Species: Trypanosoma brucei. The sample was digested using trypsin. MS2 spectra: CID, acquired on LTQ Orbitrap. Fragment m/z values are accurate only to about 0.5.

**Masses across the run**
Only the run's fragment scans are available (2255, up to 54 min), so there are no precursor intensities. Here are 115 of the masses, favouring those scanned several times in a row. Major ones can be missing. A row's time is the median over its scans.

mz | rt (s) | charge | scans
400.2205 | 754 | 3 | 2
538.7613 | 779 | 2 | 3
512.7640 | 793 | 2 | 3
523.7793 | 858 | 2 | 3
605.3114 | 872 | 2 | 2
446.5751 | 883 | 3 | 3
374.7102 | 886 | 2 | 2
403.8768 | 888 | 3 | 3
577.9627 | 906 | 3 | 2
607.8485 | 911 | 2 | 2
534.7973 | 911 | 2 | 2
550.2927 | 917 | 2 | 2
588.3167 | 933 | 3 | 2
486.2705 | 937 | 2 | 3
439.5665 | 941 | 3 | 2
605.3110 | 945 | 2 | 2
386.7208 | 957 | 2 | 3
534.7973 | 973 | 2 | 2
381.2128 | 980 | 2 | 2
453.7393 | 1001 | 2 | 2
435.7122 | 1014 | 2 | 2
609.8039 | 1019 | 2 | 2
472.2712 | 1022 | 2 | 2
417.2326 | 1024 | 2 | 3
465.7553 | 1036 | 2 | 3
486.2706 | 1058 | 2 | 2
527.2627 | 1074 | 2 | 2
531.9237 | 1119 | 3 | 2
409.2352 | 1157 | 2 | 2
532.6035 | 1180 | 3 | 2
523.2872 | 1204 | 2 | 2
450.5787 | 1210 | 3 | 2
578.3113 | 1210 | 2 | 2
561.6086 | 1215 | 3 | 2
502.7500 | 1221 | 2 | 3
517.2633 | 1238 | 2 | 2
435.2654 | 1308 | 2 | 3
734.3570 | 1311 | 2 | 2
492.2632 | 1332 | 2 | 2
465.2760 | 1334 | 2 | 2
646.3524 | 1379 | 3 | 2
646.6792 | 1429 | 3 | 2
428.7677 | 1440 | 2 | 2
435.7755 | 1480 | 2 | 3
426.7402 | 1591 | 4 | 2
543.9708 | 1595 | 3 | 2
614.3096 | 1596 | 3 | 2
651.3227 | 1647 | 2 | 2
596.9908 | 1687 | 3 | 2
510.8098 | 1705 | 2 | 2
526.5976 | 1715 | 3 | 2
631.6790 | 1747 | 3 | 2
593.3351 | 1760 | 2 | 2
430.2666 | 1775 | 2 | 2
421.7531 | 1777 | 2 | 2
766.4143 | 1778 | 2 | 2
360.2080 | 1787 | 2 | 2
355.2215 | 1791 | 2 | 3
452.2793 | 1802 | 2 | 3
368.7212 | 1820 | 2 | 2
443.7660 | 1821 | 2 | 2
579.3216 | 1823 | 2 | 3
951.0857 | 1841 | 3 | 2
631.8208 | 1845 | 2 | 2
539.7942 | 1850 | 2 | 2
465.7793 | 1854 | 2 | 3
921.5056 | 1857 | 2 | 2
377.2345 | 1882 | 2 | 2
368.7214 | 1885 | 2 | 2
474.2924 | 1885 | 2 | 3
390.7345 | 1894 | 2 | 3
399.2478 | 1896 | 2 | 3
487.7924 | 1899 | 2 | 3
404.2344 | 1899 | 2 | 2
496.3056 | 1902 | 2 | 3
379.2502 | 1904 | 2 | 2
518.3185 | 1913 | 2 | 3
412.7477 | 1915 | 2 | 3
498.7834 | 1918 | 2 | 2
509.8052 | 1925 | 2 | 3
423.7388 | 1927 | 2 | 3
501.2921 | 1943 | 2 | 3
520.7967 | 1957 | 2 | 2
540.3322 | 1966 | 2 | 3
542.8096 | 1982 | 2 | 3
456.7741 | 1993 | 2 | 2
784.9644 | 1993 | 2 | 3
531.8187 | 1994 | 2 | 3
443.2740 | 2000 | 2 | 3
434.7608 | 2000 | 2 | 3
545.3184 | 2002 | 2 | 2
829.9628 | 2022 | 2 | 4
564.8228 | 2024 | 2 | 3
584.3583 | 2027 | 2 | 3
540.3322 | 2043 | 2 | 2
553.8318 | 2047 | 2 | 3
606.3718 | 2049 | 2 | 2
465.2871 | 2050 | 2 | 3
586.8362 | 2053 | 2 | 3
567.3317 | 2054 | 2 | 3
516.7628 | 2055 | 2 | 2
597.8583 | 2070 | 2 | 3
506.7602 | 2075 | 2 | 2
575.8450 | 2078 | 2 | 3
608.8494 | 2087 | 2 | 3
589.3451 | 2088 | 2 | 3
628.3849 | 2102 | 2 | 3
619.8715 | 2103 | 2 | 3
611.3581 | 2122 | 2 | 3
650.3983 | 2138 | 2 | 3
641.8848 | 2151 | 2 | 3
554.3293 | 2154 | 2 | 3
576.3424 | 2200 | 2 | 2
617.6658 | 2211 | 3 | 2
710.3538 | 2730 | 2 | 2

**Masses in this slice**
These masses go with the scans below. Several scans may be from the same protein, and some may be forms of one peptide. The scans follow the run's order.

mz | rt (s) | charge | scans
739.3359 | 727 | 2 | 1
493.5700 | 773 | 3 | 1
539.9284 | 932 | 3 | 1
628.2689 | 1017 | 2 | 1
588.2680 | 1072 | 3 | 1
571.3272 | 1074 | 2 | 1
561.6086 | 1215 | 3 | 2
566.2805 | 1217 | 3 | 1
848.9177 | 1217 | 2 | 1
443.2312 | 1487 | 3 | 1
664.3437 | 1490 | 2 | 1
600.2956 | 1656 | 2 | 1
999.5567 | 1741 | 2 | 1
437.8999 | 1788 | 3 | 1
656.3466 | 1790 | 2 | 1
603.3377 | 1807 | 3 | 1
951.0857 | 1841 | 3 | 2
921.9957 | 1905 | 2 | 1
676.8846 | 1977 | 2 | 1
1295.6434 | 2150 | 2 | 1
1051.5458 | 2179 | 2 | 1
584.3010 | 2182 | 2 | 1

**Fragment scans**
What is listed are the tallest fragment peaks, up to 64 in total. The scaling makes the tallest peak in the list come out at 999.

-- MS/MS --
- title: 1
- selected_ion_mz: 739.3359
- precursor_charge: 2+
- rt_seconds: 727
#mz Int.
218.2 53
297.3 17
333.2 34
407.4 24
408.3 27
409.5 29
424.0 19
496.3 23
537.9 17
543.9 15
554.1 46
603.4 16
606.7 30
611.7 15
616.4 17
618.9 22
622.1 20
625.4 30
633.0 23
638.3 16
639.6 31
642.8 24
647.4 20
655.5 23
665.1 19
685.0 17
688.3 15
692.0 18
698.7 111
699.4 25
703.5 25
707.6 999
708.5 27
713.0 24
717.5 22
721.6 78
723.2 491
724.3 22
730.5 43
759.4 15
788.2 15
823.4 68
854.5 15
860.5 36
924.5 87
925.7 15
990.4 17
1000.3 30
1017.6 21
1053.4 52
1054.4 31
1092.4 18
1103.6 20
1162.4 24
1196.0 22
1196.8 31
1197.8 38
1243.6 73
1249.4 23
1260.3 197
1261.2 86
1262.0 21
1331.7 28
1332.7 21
Peptide: (pyro)-QANQETSQM(ox)KDAK (99%)
Source protein: 73 kDa paraflagellar rod protein (PFRC, Q26789)
Marked peaks:
218.2 → y2
333.2 → y3
408.3 → b4-17
554.1 → b5
730.5 → p-18^2
823.4 → y7
924.5 → y8
1000.3 → b9-17
1017.6 → b9
1053.4 → y9
1054.4 → y9 iso1
1243.6 → b11-17
1260.3 → b11
1261.2 → b11 iso1
1331.7 → b12
1332.7 → b12 iso1

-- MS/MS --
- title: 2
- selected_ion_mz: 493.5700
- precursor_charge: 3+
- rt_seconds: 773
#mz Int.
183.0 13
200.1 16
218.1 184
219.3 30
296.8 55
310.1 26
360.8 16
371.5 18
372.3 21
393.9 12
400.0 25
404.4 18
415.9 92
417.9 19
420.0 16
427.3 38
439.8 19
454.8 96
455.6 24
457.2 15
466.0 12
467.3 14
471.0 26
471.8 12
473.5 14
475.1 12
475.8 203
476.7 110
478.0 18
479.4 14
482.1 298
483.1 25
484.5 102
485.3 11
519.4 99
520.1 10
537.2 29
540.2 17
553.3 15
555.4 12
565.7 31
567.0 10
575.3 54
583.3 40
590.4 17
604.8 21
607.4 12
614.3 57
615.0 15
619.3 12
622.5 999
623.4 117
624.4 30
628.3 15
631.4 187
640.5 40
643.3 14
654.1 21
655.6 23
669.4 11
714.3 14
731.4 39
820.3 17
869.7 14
Peptide: QANQETSQMKDAK (99%)
Source protein: 73 kDa paraflagellar rod protein (PFRC, Q26789)
Marked peaks:
218.1 → y2
296.8 → y5^2
427.3 → y11^3
454.8 → y8^2
519.4 → y9^2
575.3 → y5-17
583.3 → y10^2
622.5 → b11-18^2
631.4 → b11^2 or y11-18^2
640.5 → y11^2

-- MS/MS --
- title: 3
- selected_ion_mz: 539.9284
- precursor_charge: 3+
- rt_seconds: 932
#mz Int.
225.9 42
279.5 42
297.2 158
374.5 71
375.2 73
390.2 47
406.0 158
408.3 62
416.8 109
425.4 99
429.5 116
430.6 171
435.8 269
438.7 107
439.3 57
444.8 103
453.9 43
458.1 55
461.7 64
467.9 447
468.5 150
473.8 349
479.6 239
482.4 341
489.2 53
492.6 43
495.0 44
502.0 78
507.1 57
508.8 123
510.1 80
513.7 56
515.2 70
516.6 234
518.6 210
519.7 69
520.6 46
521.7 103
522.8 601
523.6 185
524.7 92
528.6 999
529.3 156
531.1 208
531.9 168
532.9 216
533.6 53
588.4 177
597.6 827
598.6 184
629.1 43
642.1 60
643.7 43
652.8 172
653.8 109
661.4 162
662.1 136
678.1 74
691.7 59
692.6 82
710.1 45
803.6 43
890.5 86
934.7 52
Peptide: (pyro)-QANQETSQMKDAKR (99%)
Source protein: 73 kDa paraflagellar rod protein (PFRC, Q26789)
Marked peaks:
297.2 → b3
425.4 → b4
435.8 → b8^2
438.7 → y7^2
479.6 → y12^3
482.4 → y8^2
489.2 → y4
532.9 → y9^2
588.4 → y10-18^2
597.6 → y10^2
661.4 → y11^2

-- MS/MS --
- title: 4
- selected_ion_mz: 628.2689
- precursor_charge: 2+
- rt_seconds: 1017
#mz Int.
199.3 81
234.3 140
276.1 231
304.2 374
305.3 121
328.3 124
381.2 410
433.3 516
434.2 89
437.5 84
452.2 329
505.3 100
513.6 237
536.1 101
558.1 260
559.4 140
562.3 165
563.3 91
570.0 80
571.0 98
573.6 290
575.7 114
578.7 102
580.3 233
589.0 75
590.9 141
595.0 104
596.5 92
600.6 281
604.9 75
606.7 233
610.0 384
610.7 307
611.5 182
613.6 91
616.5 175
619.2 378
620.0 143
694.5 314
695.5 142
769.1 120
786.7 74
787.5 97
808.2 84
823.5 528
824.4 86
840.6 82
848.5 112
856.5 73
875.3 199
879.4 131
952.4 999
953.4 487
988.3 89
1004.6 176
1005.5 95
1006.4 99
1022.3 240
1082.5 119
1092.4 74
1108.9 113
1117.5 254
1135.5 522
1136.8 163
Peptide: C(cam)E(me)EENQAFSK (90%)
Source protein: 73 kDa paraflagellar rod protein (PFRC, Q26789)
Marked peaks:
234.3 → y2
276.1 → a2
304.2 → b2
381.2 → y3
433.3 → b3
434.2 → b3 iso1
452.2 → y4
562.3 → b4 or y5-18
580.3 → y5
619.2 → p-18^2
694.5 → y6
695.5 → y6 iso1
823.5 → y7
824.4 → y7 iso1
875.3 → b7
952.4 → y8
953.4 → y8 iso1
1022.3 → b8
1092.4 → b9-17

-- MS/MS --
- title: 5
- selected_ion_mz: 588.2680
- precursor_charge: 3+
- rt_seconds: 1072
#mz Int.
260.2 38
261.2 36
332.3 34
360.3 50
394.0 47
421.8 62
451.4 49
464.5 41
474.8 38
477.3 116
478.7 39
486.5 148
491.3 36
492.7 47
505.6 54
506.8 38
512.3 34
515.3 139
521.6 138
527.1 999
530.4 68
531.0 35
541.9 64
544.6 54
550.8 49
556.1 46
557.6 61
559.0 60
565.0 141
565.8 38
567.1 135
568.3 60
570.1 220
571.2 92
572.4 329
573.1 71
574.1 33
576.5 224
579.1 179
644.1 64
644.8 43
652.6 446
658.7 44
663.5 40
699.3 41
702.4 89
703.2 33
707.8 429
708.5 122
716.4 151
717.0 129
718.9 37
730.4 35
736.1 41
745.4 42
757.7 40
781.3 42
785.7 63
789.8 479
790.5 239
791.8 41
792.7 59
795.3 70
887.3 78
Peptide: ALM(ox)QC(cam)GDEHLQSTTR (99%)
Source protein: Acetyl-coenzyme A synthetase (Tb08.26A17.430, Q57XD7)
Marked peaks:
332.3 → b3
421.8 → y7^2
477.3 → y8-18^2
486.5 → y8^2
527.1 → y13^3
572.4 → y10^2
652.6 → y11^2
716.4 → y12^2
789.8 → y13^2

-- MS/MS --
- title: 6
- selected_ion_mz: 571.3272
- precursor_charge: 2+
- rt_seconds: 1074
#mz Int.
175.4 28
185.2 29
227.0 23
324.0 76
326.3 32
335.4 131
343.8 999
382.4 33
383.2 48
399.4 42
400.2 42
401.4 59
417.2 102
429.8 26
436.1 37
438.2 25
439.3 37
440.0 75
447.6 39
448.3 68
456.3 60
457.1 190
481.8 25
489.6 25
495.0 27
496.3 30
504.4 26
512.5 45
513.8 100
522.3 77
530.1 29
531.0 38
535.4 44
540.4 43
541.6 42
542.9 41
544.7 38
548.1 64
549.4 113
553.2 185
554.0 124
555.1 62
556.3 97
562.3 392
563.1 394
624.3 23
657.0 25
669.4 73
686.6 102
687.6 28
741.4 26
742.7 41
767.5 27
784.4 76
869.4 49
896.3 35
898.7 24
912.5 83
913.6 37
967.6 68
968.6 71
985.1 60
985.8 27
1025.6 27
Peptide: VLQDLRQNR (95%)
Source protein: 73 kDa paraflagellar rod protein (PFRC, Q26789)
Marked peaks:
185.2 → a2
343.8 → y5^2
400.2 → y3-17
417.2 → y3
438.2 → b4-18
439.3 → b4-17
456.3 → b4
556.3 → y4-17
562.3 → p-18^2
669.4 → y5-17
686.6 → y5
687.6 → y5 iso1
784.4 → y6-17
912.5 → y7-17
913.6 → y7-17 iso1
967.6 → b8
1025.6 → y8-17

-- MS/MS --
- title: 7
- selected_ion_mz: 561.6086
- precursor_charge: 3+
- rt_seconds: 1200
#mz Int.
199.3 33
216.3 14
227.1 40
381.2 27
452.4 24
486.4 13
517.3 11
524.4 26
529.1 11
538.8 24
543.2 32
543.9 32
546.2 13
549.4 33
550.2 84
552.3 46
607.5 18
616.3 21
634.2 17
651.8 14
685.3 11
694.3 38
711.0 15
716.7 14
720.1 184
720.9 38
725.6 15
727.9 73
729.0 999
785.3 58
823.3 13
Relative to scan 4, this peptide measures about 427.28 Da heavier. The peaks in common include that scan's y3, y4, y6 and y7.
Peptide: LISKC(cam)EEENQAFSK (99%)
Source protein: 73 kDa paraflagellar rod protein (PFRC, Q26789)
Marked peaks:
199.3 → a2
227.1 → b2
381.2 → y3
452.4 → y4
552.3 → b9^2
616.3 → b10^2
694.3 → y6
720.1 → y12-18^2
729.0 → y12^2
785.3 → y13^2
823.3 → y7

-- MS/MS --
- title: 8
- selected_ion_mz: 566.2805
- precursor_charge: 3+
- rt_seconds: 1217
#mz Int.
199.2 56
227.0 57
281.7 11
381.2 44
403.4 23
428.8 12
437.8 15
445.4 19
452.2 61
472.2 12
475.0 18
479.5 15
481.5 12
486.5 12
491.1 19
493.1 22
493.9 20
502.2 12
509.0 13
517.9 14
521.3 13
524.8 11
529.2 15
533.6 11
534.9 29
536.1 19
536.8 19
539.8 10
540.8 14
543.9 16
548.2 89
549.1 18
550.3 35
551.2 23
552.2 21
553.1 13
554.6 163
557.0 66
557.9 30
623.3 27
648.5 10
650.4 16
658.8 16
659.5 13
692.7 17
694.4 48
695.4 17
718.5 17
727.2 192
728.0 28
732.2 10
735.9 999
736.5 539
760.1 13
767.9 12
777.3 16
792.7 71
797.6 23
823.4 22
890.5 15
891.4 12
Peptide: LISKC(cam)E(me)EENQAFSK (45%); alternatively LISKC(cam)EE(me)ENQAFSK (35%); alternatively LISK(me)C(cam)EEENQAFSK (5%); alternatively anything else (15%)
Source protein: 73 kDa paraflagellar rod protein (PFRC, Q26789)
Marked peaks (top candidate):
199.2 → a2
381.2 → y3
403.4 → y7-18^2
452.2 → y4
548.2 → y9^2
550.3 → b9-18^2
623.3 → b10^2
694.4 → y6
695.4 → y6 iso1
735.9 → y12^2
792.7 → y13^2
823.4 → y7

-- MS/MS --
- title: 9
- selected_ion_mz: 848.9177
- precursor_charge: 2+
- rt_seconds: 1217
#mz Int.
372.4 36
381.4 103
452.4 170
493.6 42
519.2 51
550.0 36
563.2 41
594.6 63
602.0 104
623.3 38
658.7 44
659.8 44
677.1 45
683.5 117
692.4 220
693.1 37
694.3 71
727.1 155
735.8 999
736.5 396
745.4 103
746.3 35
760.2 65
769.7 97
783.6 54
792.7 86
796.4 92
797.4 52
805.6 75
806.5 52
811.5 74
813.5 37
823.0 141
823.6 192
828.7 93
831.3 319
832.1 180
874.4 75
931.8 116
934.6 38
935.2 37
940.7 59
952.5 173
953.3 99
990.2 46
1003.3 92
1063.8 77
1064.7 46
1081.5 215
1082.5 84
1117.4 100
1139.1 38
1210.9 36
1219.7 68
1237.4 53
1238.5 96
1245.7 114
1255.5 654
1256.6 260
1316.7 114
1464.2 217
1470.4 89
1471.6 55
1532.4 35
Against scan 7, the neutral mass is about 14.02 Da heavier. Recurring here: scan 7's y3, y4, y6 and y7. Shifted by that mass, divided by the ion's charge: scan 7's y12^2 to 735.8, y13^2 to 792.7.
Peptide: LISKC(pam)EEENQAFSK (90%)
Source protein: 73 kDa paraflagellar rod protein (PFRC, Q26789)
Marked peaks:
381.4 → y3
452.4 → y4
683.5 → y11-18^2
692.4 → y11^2
694.3 → y6
735.8 → y12^2
745.4 → b6
746.3 → b6 iso1
792.7 → y13^2
805.6 → y7-18
823.6 → y7
874.4 → b7
934.6 → y8-18
952.5 → y8
953.3 → y8 iso1
1003.3 → b8
1081.5 → y9
1082.5 → y9 iso1
1117.4 → b9
1237.4 → y10-18
1238.5 → y10-17
1245.7 → b10
1255.5 → y10
1256.6 → y10 iso1
1316.7 → b11

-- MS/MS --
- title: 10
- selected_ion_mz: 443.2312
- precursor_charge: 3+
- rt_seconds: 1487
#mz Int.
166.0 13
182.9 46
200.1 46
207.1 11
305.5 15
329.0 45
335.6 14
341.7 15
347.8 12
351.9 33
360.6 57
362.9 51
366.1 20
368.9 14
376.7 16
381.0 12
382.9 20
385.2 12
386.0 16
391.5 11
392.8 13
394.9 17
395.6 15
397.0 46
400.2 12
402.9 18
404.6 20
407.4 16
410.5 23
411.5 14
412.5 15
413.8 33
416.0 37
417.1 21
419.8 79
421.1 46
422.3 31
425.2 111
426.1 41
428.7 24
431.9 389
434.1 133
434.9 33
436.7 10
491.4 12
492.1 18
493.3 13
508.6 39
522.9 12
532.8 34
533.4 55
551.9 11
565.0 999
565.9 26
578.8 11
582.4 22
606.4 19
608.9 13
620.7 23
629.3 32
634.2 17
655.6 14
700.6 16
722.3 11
Peptide: AQFM(ox)DIIAM(ox)KK (98%)
Source protein: 73 kDa paraflagellar rod protein (PFRC, Q26789)
Marked peaks:
200.1 → b2
565.0 → y9^2

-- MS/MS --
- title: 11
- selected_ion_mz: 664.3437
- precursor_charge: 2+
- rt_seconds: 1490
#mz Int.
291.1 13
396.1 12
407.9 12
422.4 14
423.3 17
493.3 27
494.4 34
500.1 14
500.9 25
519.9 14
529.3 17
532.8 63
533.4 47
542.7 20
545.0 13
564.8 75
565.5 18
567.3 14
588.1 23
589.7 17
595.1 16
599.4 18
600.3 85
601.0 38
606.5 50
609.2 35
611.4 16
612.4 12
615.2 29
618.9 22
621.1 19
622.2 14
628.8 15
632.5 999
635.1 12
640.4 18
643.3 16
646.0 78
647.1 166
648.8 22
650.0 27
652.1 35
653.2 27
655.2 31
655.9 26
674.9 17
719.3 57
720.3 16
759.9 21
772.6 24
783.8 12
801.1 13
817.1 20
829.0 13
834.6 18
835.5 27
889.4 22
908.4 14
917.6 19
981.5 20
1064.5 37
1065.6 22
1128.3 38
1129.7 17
Peptide: AQFM(ox)DIIAM(ox)KK (90%)
Source protein: 73 kDa paraflagellar rod protein (PFRC, Q26789)
Marked peaks:
493.3 → y4
494.4 → b4
564.8 → y9^2
606.5 → y5
609.2 → b5
719.3 → y6
720.3 → y6 iso1
835.5 → b7
889.4 → b8-17
981.5 → y8

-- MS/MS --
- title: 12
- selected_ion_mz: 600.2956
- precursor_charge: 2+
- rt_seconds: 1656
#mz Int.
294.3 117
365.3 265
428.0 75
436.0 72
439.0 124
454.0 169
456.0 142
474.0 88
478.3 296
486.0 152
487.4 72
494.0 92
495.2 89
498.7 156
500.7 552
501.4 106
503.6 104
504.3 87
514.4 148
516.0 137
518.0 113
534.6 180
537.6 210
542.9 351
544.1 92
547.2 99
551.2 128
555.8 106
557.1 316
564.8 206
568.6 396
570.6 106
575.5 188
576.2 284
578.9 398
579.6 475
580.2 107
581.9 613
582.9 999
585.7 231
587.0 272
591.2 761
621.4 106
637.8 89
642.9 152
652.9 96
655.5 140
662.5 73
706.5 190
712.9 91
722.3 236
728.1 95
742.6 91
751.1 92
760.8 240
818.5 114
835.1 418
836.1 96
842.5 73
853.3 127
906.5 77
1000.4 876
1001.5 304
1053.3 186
Relative to scan 11, this peptide measures about 128.10 Da lighter. Shared peaks include scan 11's b4. Moved by the same mass, divided by the ion's charge: that scan's y4 to 365.3 (y3 here), y5 to 478.3 (y4 here), y8 to 853.3 (y7 here), y9^2 to 500.7 (y8^2 here).
Peptide: AQFM(ox)DIIAM(ox)K (99%)
Source protein: 73 kDa paraflagellar rod protein (PFRC, Q26789)
Marked peaks:
294.3 → y2
365.3 → y3
478.3 → y4
494.0 → b4
500.7 → y8^2
564.8 → y9^2
706.5 → y6
722.3 → b6
853.3 → y7
906.5 → b8
1000.4 → y8
1001.5 → y8 iso1
1053.3 → b9

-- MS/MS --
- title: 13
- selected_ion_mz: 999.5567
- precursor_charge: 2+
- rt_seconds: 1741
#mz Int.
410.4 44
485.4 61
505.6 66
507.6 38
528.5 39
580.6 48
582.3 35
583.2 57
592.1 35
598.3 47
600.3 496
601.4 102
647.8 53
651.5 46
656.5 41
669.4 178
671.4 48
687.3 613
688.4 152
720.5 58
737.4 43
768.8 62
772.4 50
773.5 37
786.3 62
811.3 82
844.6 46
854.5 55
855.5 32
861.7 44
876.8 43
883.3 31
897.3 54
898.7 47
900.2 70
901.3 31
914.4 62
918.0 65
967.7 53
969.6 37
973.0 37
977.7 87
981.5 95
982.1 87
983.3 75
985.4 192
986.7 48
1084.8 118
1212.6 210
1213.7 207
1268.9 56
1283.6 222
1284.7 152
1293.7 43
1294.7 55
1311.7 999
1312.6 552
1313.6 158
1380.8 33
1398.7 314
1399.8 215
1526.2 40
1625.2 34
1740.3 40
Peptide: RSQLDATQLAQVPTQTLK (99%)
Source protein: 73 kDa paraflagellar rod protein (PFRC, Q26789)
Marked peaks:
485.4 → b4
582.3 → b5-18
583.2 → b5-17
600.3 → b5
601.4 → b5 iso1
669.4 → y6-18
671.4 → b6
687.3 → y6
688.4 → y6 iso1
772.4 → b7
786.3 → y7
883.3 → b8-17
900.2 → b8
901.3 → b8 iso1
914.4 → y8
985.4 → y9
1212.6 → b11
1283.6 → a12
1293.7 → b12-18
1294.7 → b12-17
1311.7 → b12
1312.6 → b12 iso1
1398.7 → y13
1399.8 → y13 iso1

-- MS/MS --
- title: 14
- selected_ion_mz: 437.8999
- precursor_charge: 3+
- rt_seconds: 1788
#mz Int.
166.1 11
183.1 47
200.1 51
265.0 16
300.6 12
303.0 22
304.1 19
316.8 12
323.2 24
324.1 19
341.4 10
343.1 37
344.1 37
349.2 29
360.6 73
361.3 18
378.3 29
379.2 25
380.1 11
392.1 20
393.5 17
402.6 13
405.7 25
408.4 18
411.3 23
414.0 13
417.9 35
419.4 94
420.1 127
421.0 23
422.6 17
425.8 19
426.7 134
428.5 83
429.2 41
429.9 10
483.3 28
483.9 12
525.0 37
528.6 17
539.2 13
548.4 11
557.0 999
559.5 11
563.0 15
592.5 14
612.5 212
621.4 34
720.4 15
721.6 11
Peptide: AQFMDIIAM(ox)KK (90%); alternatively AQFM(ox)DIIAMKK (5%)
Source protein: 73 kDa paraflagellar rod protein (PFRC, Q26789)
Marked peaks (top candidate):
183.1 → b2-17
200.1 → b2
417.9 → y7^2
483.3 → y8^2
557.0 → y9^2

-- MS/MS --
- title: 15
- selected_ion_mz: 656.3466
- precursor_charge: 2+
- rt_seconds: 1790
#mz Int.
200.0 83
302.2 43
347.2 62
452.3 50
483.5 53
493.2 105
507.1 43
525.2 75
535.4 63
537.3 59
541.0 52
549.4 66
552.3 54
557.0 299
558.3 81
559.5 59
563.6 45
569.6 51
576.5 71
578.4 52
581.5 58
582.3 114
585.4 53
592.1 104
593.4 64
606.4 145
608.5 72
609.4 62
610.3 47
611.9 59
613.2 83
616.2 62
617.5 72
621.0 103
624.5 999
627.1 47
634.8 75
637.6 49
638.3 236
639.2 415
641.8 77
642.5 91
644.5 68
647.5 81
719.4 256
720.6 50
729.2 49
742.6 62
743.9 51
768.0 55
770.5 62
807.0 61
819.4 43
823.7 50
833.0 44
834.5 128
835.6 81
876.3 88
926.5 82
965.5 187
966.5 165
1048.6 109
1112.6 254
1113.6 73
Relative to scan 11, the neutral mass is about 15.99 Da lighter. The peaks in common include that scan's y4, y5 and y6. Moved by the same mass, divided by the ion's charge: that scan's b7 to 819.4, y8 to 965.5, y9^2 to 557.0.
Peptide: AQFMDIIAM(ox)KK (99%)
Source protein: 73 kDa paraflagellar rod protein (PFRC, Q26789)
Marked peaks:
200.0 → b2
347.2 → b3
493.2 → y4
557.0 → y9^2
606.4 → y5
621.0 → y10^2
647.5 → p-18^2
719.4 → y6
819.4 → b7
834.5 → y7
835.6 → y7 iso1
965.5 → y8
1112.6 → y9
1113.6 → y9 iso1

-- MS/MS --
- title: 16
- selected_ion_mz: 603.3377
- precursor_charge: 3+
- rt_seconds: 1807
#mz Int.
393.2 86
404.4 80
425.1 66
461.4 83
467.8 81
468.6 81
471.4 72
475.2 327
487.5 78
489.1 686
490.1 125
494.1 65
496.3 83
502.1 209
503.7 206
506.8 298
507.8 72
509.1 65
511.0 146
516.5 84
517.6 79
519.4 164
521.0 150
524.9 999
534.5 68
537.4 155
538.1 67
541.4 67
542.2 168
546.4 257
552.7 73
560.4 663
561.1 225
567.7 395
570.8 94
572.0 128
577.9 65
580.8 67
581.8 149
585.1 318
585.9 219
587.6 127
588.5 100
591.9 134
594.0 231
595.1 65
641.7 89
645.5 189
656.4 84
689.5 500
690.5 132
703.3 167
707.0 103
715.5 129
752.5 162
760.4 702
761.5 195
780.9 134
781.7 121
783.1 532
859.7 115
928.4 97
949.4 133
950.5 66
Peptide: GAHLKAEELVAAVDVGTK (99%)
Source protein: 73 kDa paraflagellar rod protein (PFRC, Q26789)
Marked peaks:
404.4 → y4
475.2 → b9^2
519.4 → y5
524.9 → b10^2
560.4 → b11^2
645.5 → b13^2
689.5 → y7
690.5 → y7 iso1
703.3 → b14^2
715.5 → y14^2
752.5 → b15^2
760.4 → y8
761.5 → y8 iso1
780.9 → b16^2
859.7 → y9

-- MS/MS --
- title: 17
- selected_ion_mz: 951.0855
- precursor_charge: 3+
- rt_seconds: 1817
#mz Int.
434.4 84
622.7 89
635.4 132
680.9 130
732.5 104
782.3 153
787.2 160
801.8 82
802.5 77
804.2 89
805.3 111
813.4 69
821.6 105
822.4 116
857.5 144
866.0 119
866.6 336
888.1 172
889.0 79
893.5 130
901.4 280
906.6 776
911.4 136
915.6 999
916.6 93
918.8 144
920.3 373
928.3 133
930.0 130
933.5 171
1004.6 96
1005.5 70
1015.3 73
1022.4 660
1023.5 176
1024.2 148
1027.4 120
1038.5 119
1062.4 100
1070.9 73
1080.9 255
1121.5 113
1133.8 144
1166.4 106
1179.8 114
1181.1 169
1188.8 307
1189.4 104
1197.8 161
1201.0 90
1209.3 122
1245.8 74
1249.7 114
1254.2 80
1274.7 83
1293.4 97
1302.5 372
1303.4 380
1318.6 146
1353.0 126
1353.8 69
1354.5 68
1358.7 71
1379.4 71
Peptide: TNEIQNVAM(ox)HDGEM(ox)QVAEEQMWTK (99%)
Source protein: 73 kDa paraflagellar rod protein (PFRC, Q26789)
Marked peaks:
434.4 → y3
635.4 → b11^2
782.3 → b7-17
801.8 → b14^2
805.3 → y6-17
822.4 → y6
866.0 → b15^2
906.6 → b16-18^2
915.6 → b16^2
933.5 → y7-18
1015.3 → b18^2
1022.4 → y8
1023.5 → y8 iso1
1027.4 → y17^2
1070.9 → b19-18^2
1121.5 → y9
1133.8 → y19^2
1197.8 → y20^2
1249.7 → y10
1254.2 → y21^2
1302.5 → b22^2
1318.6 → y22^2
1353.0 → b23^2

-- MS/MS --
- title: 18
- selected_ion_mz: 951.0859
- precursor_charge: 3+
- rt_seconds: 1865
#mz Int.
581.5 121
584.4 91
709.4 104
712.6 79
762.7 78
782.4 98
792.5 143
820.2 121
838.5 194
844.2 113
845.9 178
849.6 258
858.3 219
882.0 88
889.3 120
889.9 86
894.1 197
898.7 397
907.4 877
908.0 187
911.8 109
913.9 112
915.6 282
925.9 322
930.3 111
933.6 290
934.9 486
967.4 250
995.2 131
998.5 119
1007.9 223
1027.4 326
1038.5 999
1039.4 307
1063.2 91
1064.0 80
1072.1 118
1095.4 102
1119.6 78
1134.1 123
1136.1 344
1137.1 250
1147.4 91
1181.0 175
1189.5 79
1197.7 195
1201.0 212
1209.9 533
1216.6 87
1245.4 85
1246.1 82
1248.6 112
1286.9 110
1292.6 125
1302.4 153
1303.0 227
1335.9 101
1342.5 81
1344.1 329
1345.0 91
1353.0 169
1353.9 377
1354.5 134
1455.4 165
Same precursor as scan 17. A modification may sit on another residue here, which would move the fragments between the two sites. The peaks in common include scan 17's b23^2, y17^2 and y20^2.
Peptide: TNEIQNVAMHDGEM(ox)QVAEEQM(ox)WTK (75%); alternatively TNEIQNVAM(ox)HDGEMQVAEEQM(ox)WTK (20%)
Source protein: 73 kDa paraflagellar rod protein (PFRC, Q26789)
Marked peaks (top candidate):
709.4 → y5
782.4 → b7-17
838.5 → y6
907.4 → b16^2
925.9 → y15^2
967.4 → y7
1027.4 → y17^2
1038.5 → y8
1039.4 → y8 iso1
1063.2 → b19-18^2
1072.1 → b19^2
1119.6 → y9-18
1136.1 → b20^2
1189.5 → y20-17^2
1197.7 → y20^2
1209.9 → b21^2
1248.6 → y10-17
1292.6 → b12-18
1344.1 → b23-18^2
1353.0 → b23^2

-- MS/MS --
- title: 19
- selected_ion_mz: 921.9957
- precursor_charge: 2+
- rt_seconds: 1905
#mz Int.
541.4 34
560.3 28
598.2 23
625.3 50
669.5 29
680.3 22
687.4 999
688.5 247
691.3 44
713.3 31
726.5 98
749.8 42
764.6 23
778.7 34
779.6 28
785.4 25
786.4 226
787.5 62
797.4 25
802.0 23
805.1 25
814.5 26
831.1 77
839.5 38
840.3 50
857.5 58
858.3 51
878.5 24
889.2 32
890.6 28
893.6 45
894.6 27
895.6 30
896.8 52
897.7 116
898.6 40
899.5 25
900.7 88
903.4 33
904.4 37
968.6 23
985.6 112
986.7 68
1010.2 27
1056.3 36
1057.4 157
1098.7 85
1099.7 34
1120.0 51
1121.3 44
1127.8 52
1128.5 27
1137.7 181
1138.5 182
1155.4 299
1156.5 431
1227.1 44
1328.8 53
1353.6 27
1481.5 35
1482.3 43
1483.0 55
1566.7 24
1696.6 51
Compared with scan 13, the neutral mass is about 155.12 Da lighter. Recurring here: scan 13's y6 and y7. Shifted by that mass: scan 13's b11 to 1057.4 (b10 here), b12 to 1156.5 (b11 here).
Peptide: SQLDATQLAQ(deam)VPTQTLK (85%); alternatively SQLDATQLAQVPTQ(deam)TLK (5%); alternatively SQLDATQ(deam)LAQVPTQTLK (5%)
Source protein: 73 kDa paraflagellar rod protein (PFRC, Q26789)
Marked peaks (top candidate):
598.2 → b6-18
669.5 → y6-18
687.4 → y6
688.5 → y6 iso1
726.5 → b7-18
786.4 → y7
787.5 → y7 iso1
814.5 → y15^2
839.5 → b8-18
857.5 → b8
878.5 → y16^2
897.7 → y8-18
968.6 → y9-18
1057.4 → b10
1138.5 → b11-18
1156.5 → b11
1328.8 → y12
1566.7 → b15-17

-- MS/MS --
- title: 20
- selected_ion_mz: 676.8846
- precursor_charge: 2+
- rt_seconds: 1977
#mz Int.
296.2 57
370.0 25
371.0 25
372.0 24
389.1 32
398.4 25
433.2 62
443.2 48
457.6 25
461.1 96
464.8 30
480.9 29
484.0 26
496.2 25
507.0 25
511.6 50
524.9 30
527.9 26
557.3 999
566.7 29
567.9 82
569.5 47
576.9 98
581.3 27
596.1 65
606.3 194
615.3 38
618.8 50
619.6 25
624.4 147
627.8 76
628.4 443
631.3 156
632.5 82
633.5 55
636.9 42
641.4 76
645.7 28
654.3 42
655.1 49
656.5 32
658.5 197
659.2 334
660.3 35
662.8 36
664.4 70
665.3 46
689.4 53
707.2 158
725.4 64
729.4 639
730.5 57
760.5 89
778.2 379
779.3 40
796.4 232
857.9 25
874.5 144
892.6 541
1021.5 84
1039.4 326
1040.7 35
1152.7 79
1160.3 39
Peptide: VTIFYTAPTAIR (99%)
Source protein: Acetyl-coenzyme A synthetase (Tb08.26A17.430, Q57XD7)
Marked peaks:
296.2 → b3-18
557.3 → y5
567.9 → y10-18^2
576.9 → y10^2
606.3 → b5-18
624.4 → b5
628.4 → y6
707.2 → b6-18
725.4 → b6
729.4 → y7
730.5 → y7 iso1
796.4 → b7
874.5 → y8-18
892.6 → y8
1021.5 → y9-18
1039.4 → y9
1152.7 → y10

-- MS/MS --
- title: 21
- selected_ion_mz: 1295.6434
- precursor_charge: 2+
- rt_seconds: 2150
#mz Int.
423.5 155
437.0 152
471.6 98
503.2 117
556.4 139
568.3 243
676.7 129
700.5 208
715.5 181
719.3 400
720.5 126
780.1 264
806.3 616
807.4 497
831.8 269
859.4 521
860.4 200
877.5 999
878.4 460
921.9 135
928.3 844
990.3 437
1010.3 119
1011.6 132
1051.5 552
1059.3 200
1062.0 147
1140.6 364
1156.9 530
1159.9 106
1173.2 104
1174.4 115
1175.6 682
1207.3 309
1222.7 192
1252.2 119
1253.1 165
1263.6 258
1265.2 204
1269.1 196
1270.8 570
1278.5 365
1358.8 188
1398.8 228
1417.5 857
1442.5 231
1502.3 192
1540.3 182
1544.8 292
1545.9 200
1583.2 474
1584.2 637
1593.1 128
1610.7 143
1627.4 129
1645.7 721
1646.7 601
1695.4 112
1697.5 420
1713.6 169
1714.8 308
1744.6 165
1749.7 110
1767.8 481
Peptide: QVEDIM(ox)NVTQIQNALASTDDQIK (99%)
Source protein: 73 kDa paraflagellar rod protein (PFRC, Q26789)
Marked peaks:
503.2 → y4
568.3 → b5-17
715.5 → b6-17
719.3 → y6
720.5 → y6 iso1
806.3 → y7
877.5 → y8
878.4 → y8 iso1
928.3 → b8-17
990.3 → y9
1173.2 → y21-18^2
1174.4 → b10
1175.6 → y11
1398.8 → y13-18 or b12-17
1544.8 → y14
1545.9 → y14 iso1
1645.7 → y15
1646.7 → y15 iso1
1713.6 → b15

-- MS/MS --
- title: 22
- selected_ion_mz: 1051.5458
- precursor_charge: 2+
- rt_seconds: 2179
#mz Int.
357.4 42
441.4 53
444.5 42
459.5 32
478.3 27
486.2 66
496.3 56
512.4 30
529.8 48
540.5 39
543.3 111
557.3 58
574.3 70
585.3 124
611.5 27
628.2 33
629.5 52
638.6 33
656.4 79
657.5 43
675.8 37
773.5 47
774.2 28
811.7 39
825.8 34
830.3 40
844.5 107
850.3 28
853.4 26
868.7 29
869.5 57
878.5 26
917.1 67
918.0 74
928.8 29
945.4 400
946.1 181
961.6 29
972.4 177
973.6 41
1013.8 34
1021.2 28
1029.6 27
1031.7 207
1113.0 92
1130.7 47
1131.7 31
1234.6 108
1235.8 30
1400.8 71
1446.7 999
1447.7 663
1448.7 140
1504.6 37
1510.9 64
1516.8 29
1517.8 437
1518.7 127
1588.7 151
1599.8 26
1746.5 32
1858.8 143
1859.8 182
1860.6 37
Peptide: VIGPFAAPDYVQAAQC(cam)GLPK (99%)
Source protein: Acetyl-coenzyme A synthetase (Tb08.26A17.430, Q57XD7)
Marked peaks:
357.4 → y3
486.2 → a5
496.3 → b5-18
574.3 → y5
585.3 → b6
656.4 → b7
657.5 → b7 iso1
773.5 → y7
844.5 → y8
917.1 → y17^2
945.4 → y18^2
972.4 → y9
973.6 → y9 iso1
1031.7 → b10
1130.7 → b11
1131.7 → b11 iso1
1234.6 → y11
1235.8 → y11 iso1
1400.8 → b14
1446.7 → y13
1447.7 → y13 iso1
1510.9 → b15-18
1517.8 → y14
1518.7 → y14 iso1
1588.7 → y15
1858.8 → b18
1859.8 → b18 iso1

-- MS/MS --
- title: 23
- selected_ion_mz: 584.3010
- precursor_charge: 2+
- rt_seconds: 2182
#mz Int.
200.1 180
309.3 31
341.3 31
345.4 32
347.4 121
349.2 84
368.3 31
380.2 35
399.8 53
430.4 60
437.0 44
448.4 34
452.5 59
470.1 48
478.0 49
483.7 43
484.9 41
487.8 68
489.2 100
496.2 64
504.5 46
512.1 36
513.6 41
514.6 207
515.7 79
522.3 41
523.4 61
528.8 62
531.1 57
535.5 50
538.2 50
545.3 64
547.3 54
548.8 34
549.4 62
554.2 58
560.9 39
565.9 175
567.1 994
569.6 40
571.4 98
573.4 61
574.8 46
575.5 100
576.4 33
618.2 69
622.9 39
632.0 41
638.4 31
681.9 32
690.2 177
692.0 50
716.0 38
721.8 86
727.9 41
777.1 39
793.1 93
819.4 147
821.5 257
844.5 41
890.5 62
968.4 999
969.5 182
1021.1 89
Against scan 15, this peptide measures about 144.09 Da lighter. Shared peaks include scan 15's b2, b3 and b7. Moved by the same mass: that scan's y4 to 349.2 (y3 here), y7 to 690.2 (y6 here), y8 to 821.5 (y7 here), y9 to 968.4 (y8 here).
Peptide: AQFMDIIAMK (99%)
Source protein: 73 kDa paraflagellar rod protein (PFRC, Q26789)
Marked peaks:
200.1 → b2
347.4 → b3
349.2 → y3
690.2 → y6
819.4 → b7
821.5 → y7
890.5 → b8
968.4 → y8
969.5 → y8 iso1

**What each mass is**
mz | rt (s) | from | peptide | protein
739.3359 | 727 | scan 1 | (pyro)-QANQETSQM(ox)KDAK | PFRC
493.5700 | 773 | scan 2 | QANQETSQMKDAK | PFRC
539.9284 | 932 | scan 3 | (pyro)-QANQETSQMKDAKR | PFRC
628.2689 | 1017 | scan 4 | C(cam)E(me)EENQAFSK | PFRC
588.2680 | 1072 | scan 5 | ALM(ox)QC(cam)GDEHLQSTTR | Tb08.26A17.430
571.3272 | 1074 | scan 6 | VLQDLRQNR | PFRC
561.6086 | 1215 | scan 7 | LISKC(cam)EEENQAFSK | PFRC
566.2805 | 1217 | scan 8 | LISKC(cam)E(me)EENQAFSK (site uncertain) | PFRC
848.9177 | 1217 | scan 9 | LISKC(pam)EEENQAFSK | PFRC
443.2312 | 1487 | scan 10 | AQFM(ox)DIIAM(ox)KK | PFRC
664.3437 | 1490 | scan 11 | AQFM(ox)DIIAM(ox)KK | PFRC
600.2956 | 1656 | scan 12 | AQFM(ox)DIIAM(ox)K | PFRC
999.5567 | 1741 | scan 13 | RSQLDATQLAQVPTQTLK | PFRC
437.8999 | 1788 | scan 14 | AQFMDIIAM(ox)KK (site uncertain) | PFRC
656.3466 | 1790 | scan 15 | AQFMDIIAM(ox)KK | PFRC
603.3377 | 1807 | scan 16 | GAHLKAEELVAAVDVGTK | PFRC
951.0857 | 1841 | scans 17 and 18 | TNEIQNVAM(ox)HDGEM(ox)QVAEEQMWTK | PFRC
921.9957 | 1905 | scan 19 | SQLDATQLAQ(deam)VPTQTLK (site uncertain) | PFRC
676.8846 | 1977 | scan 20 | VTIFYTAPTAIR | Tb08.26A17.430
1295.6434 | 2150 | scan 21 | QVEDIM(ox)NVTQIQNALASTDDQIK | PFRC
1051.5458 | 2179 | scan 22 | VIGPFAAPDYVQAAQC(cam)GLPK | Tb08.26A17.430
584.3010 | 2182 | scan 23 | AQFMDIIAMK | PFRC

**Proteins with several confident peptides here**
- Scans 1, 2, 3, 4, 6, 7, 8, 9, 10, 11, 12, 13, 14, 15, 16, 17, 18, 19, 21 and 23: 12 peptides of 73 kDa paraflagellar rod protein (PFRC, Q26789). These scans cover residues 52-69, 101-120, 148-188, 197-220, 237-250 and 257-270 of its 595 residues.
- Scans 5, 20 and 22: 3 peptides of Acetyl-coenzyme A synthetase (Tb08.26A17.430, Q57XD7). These scans cover residues 373-399 and 608-627 of its 673 residues.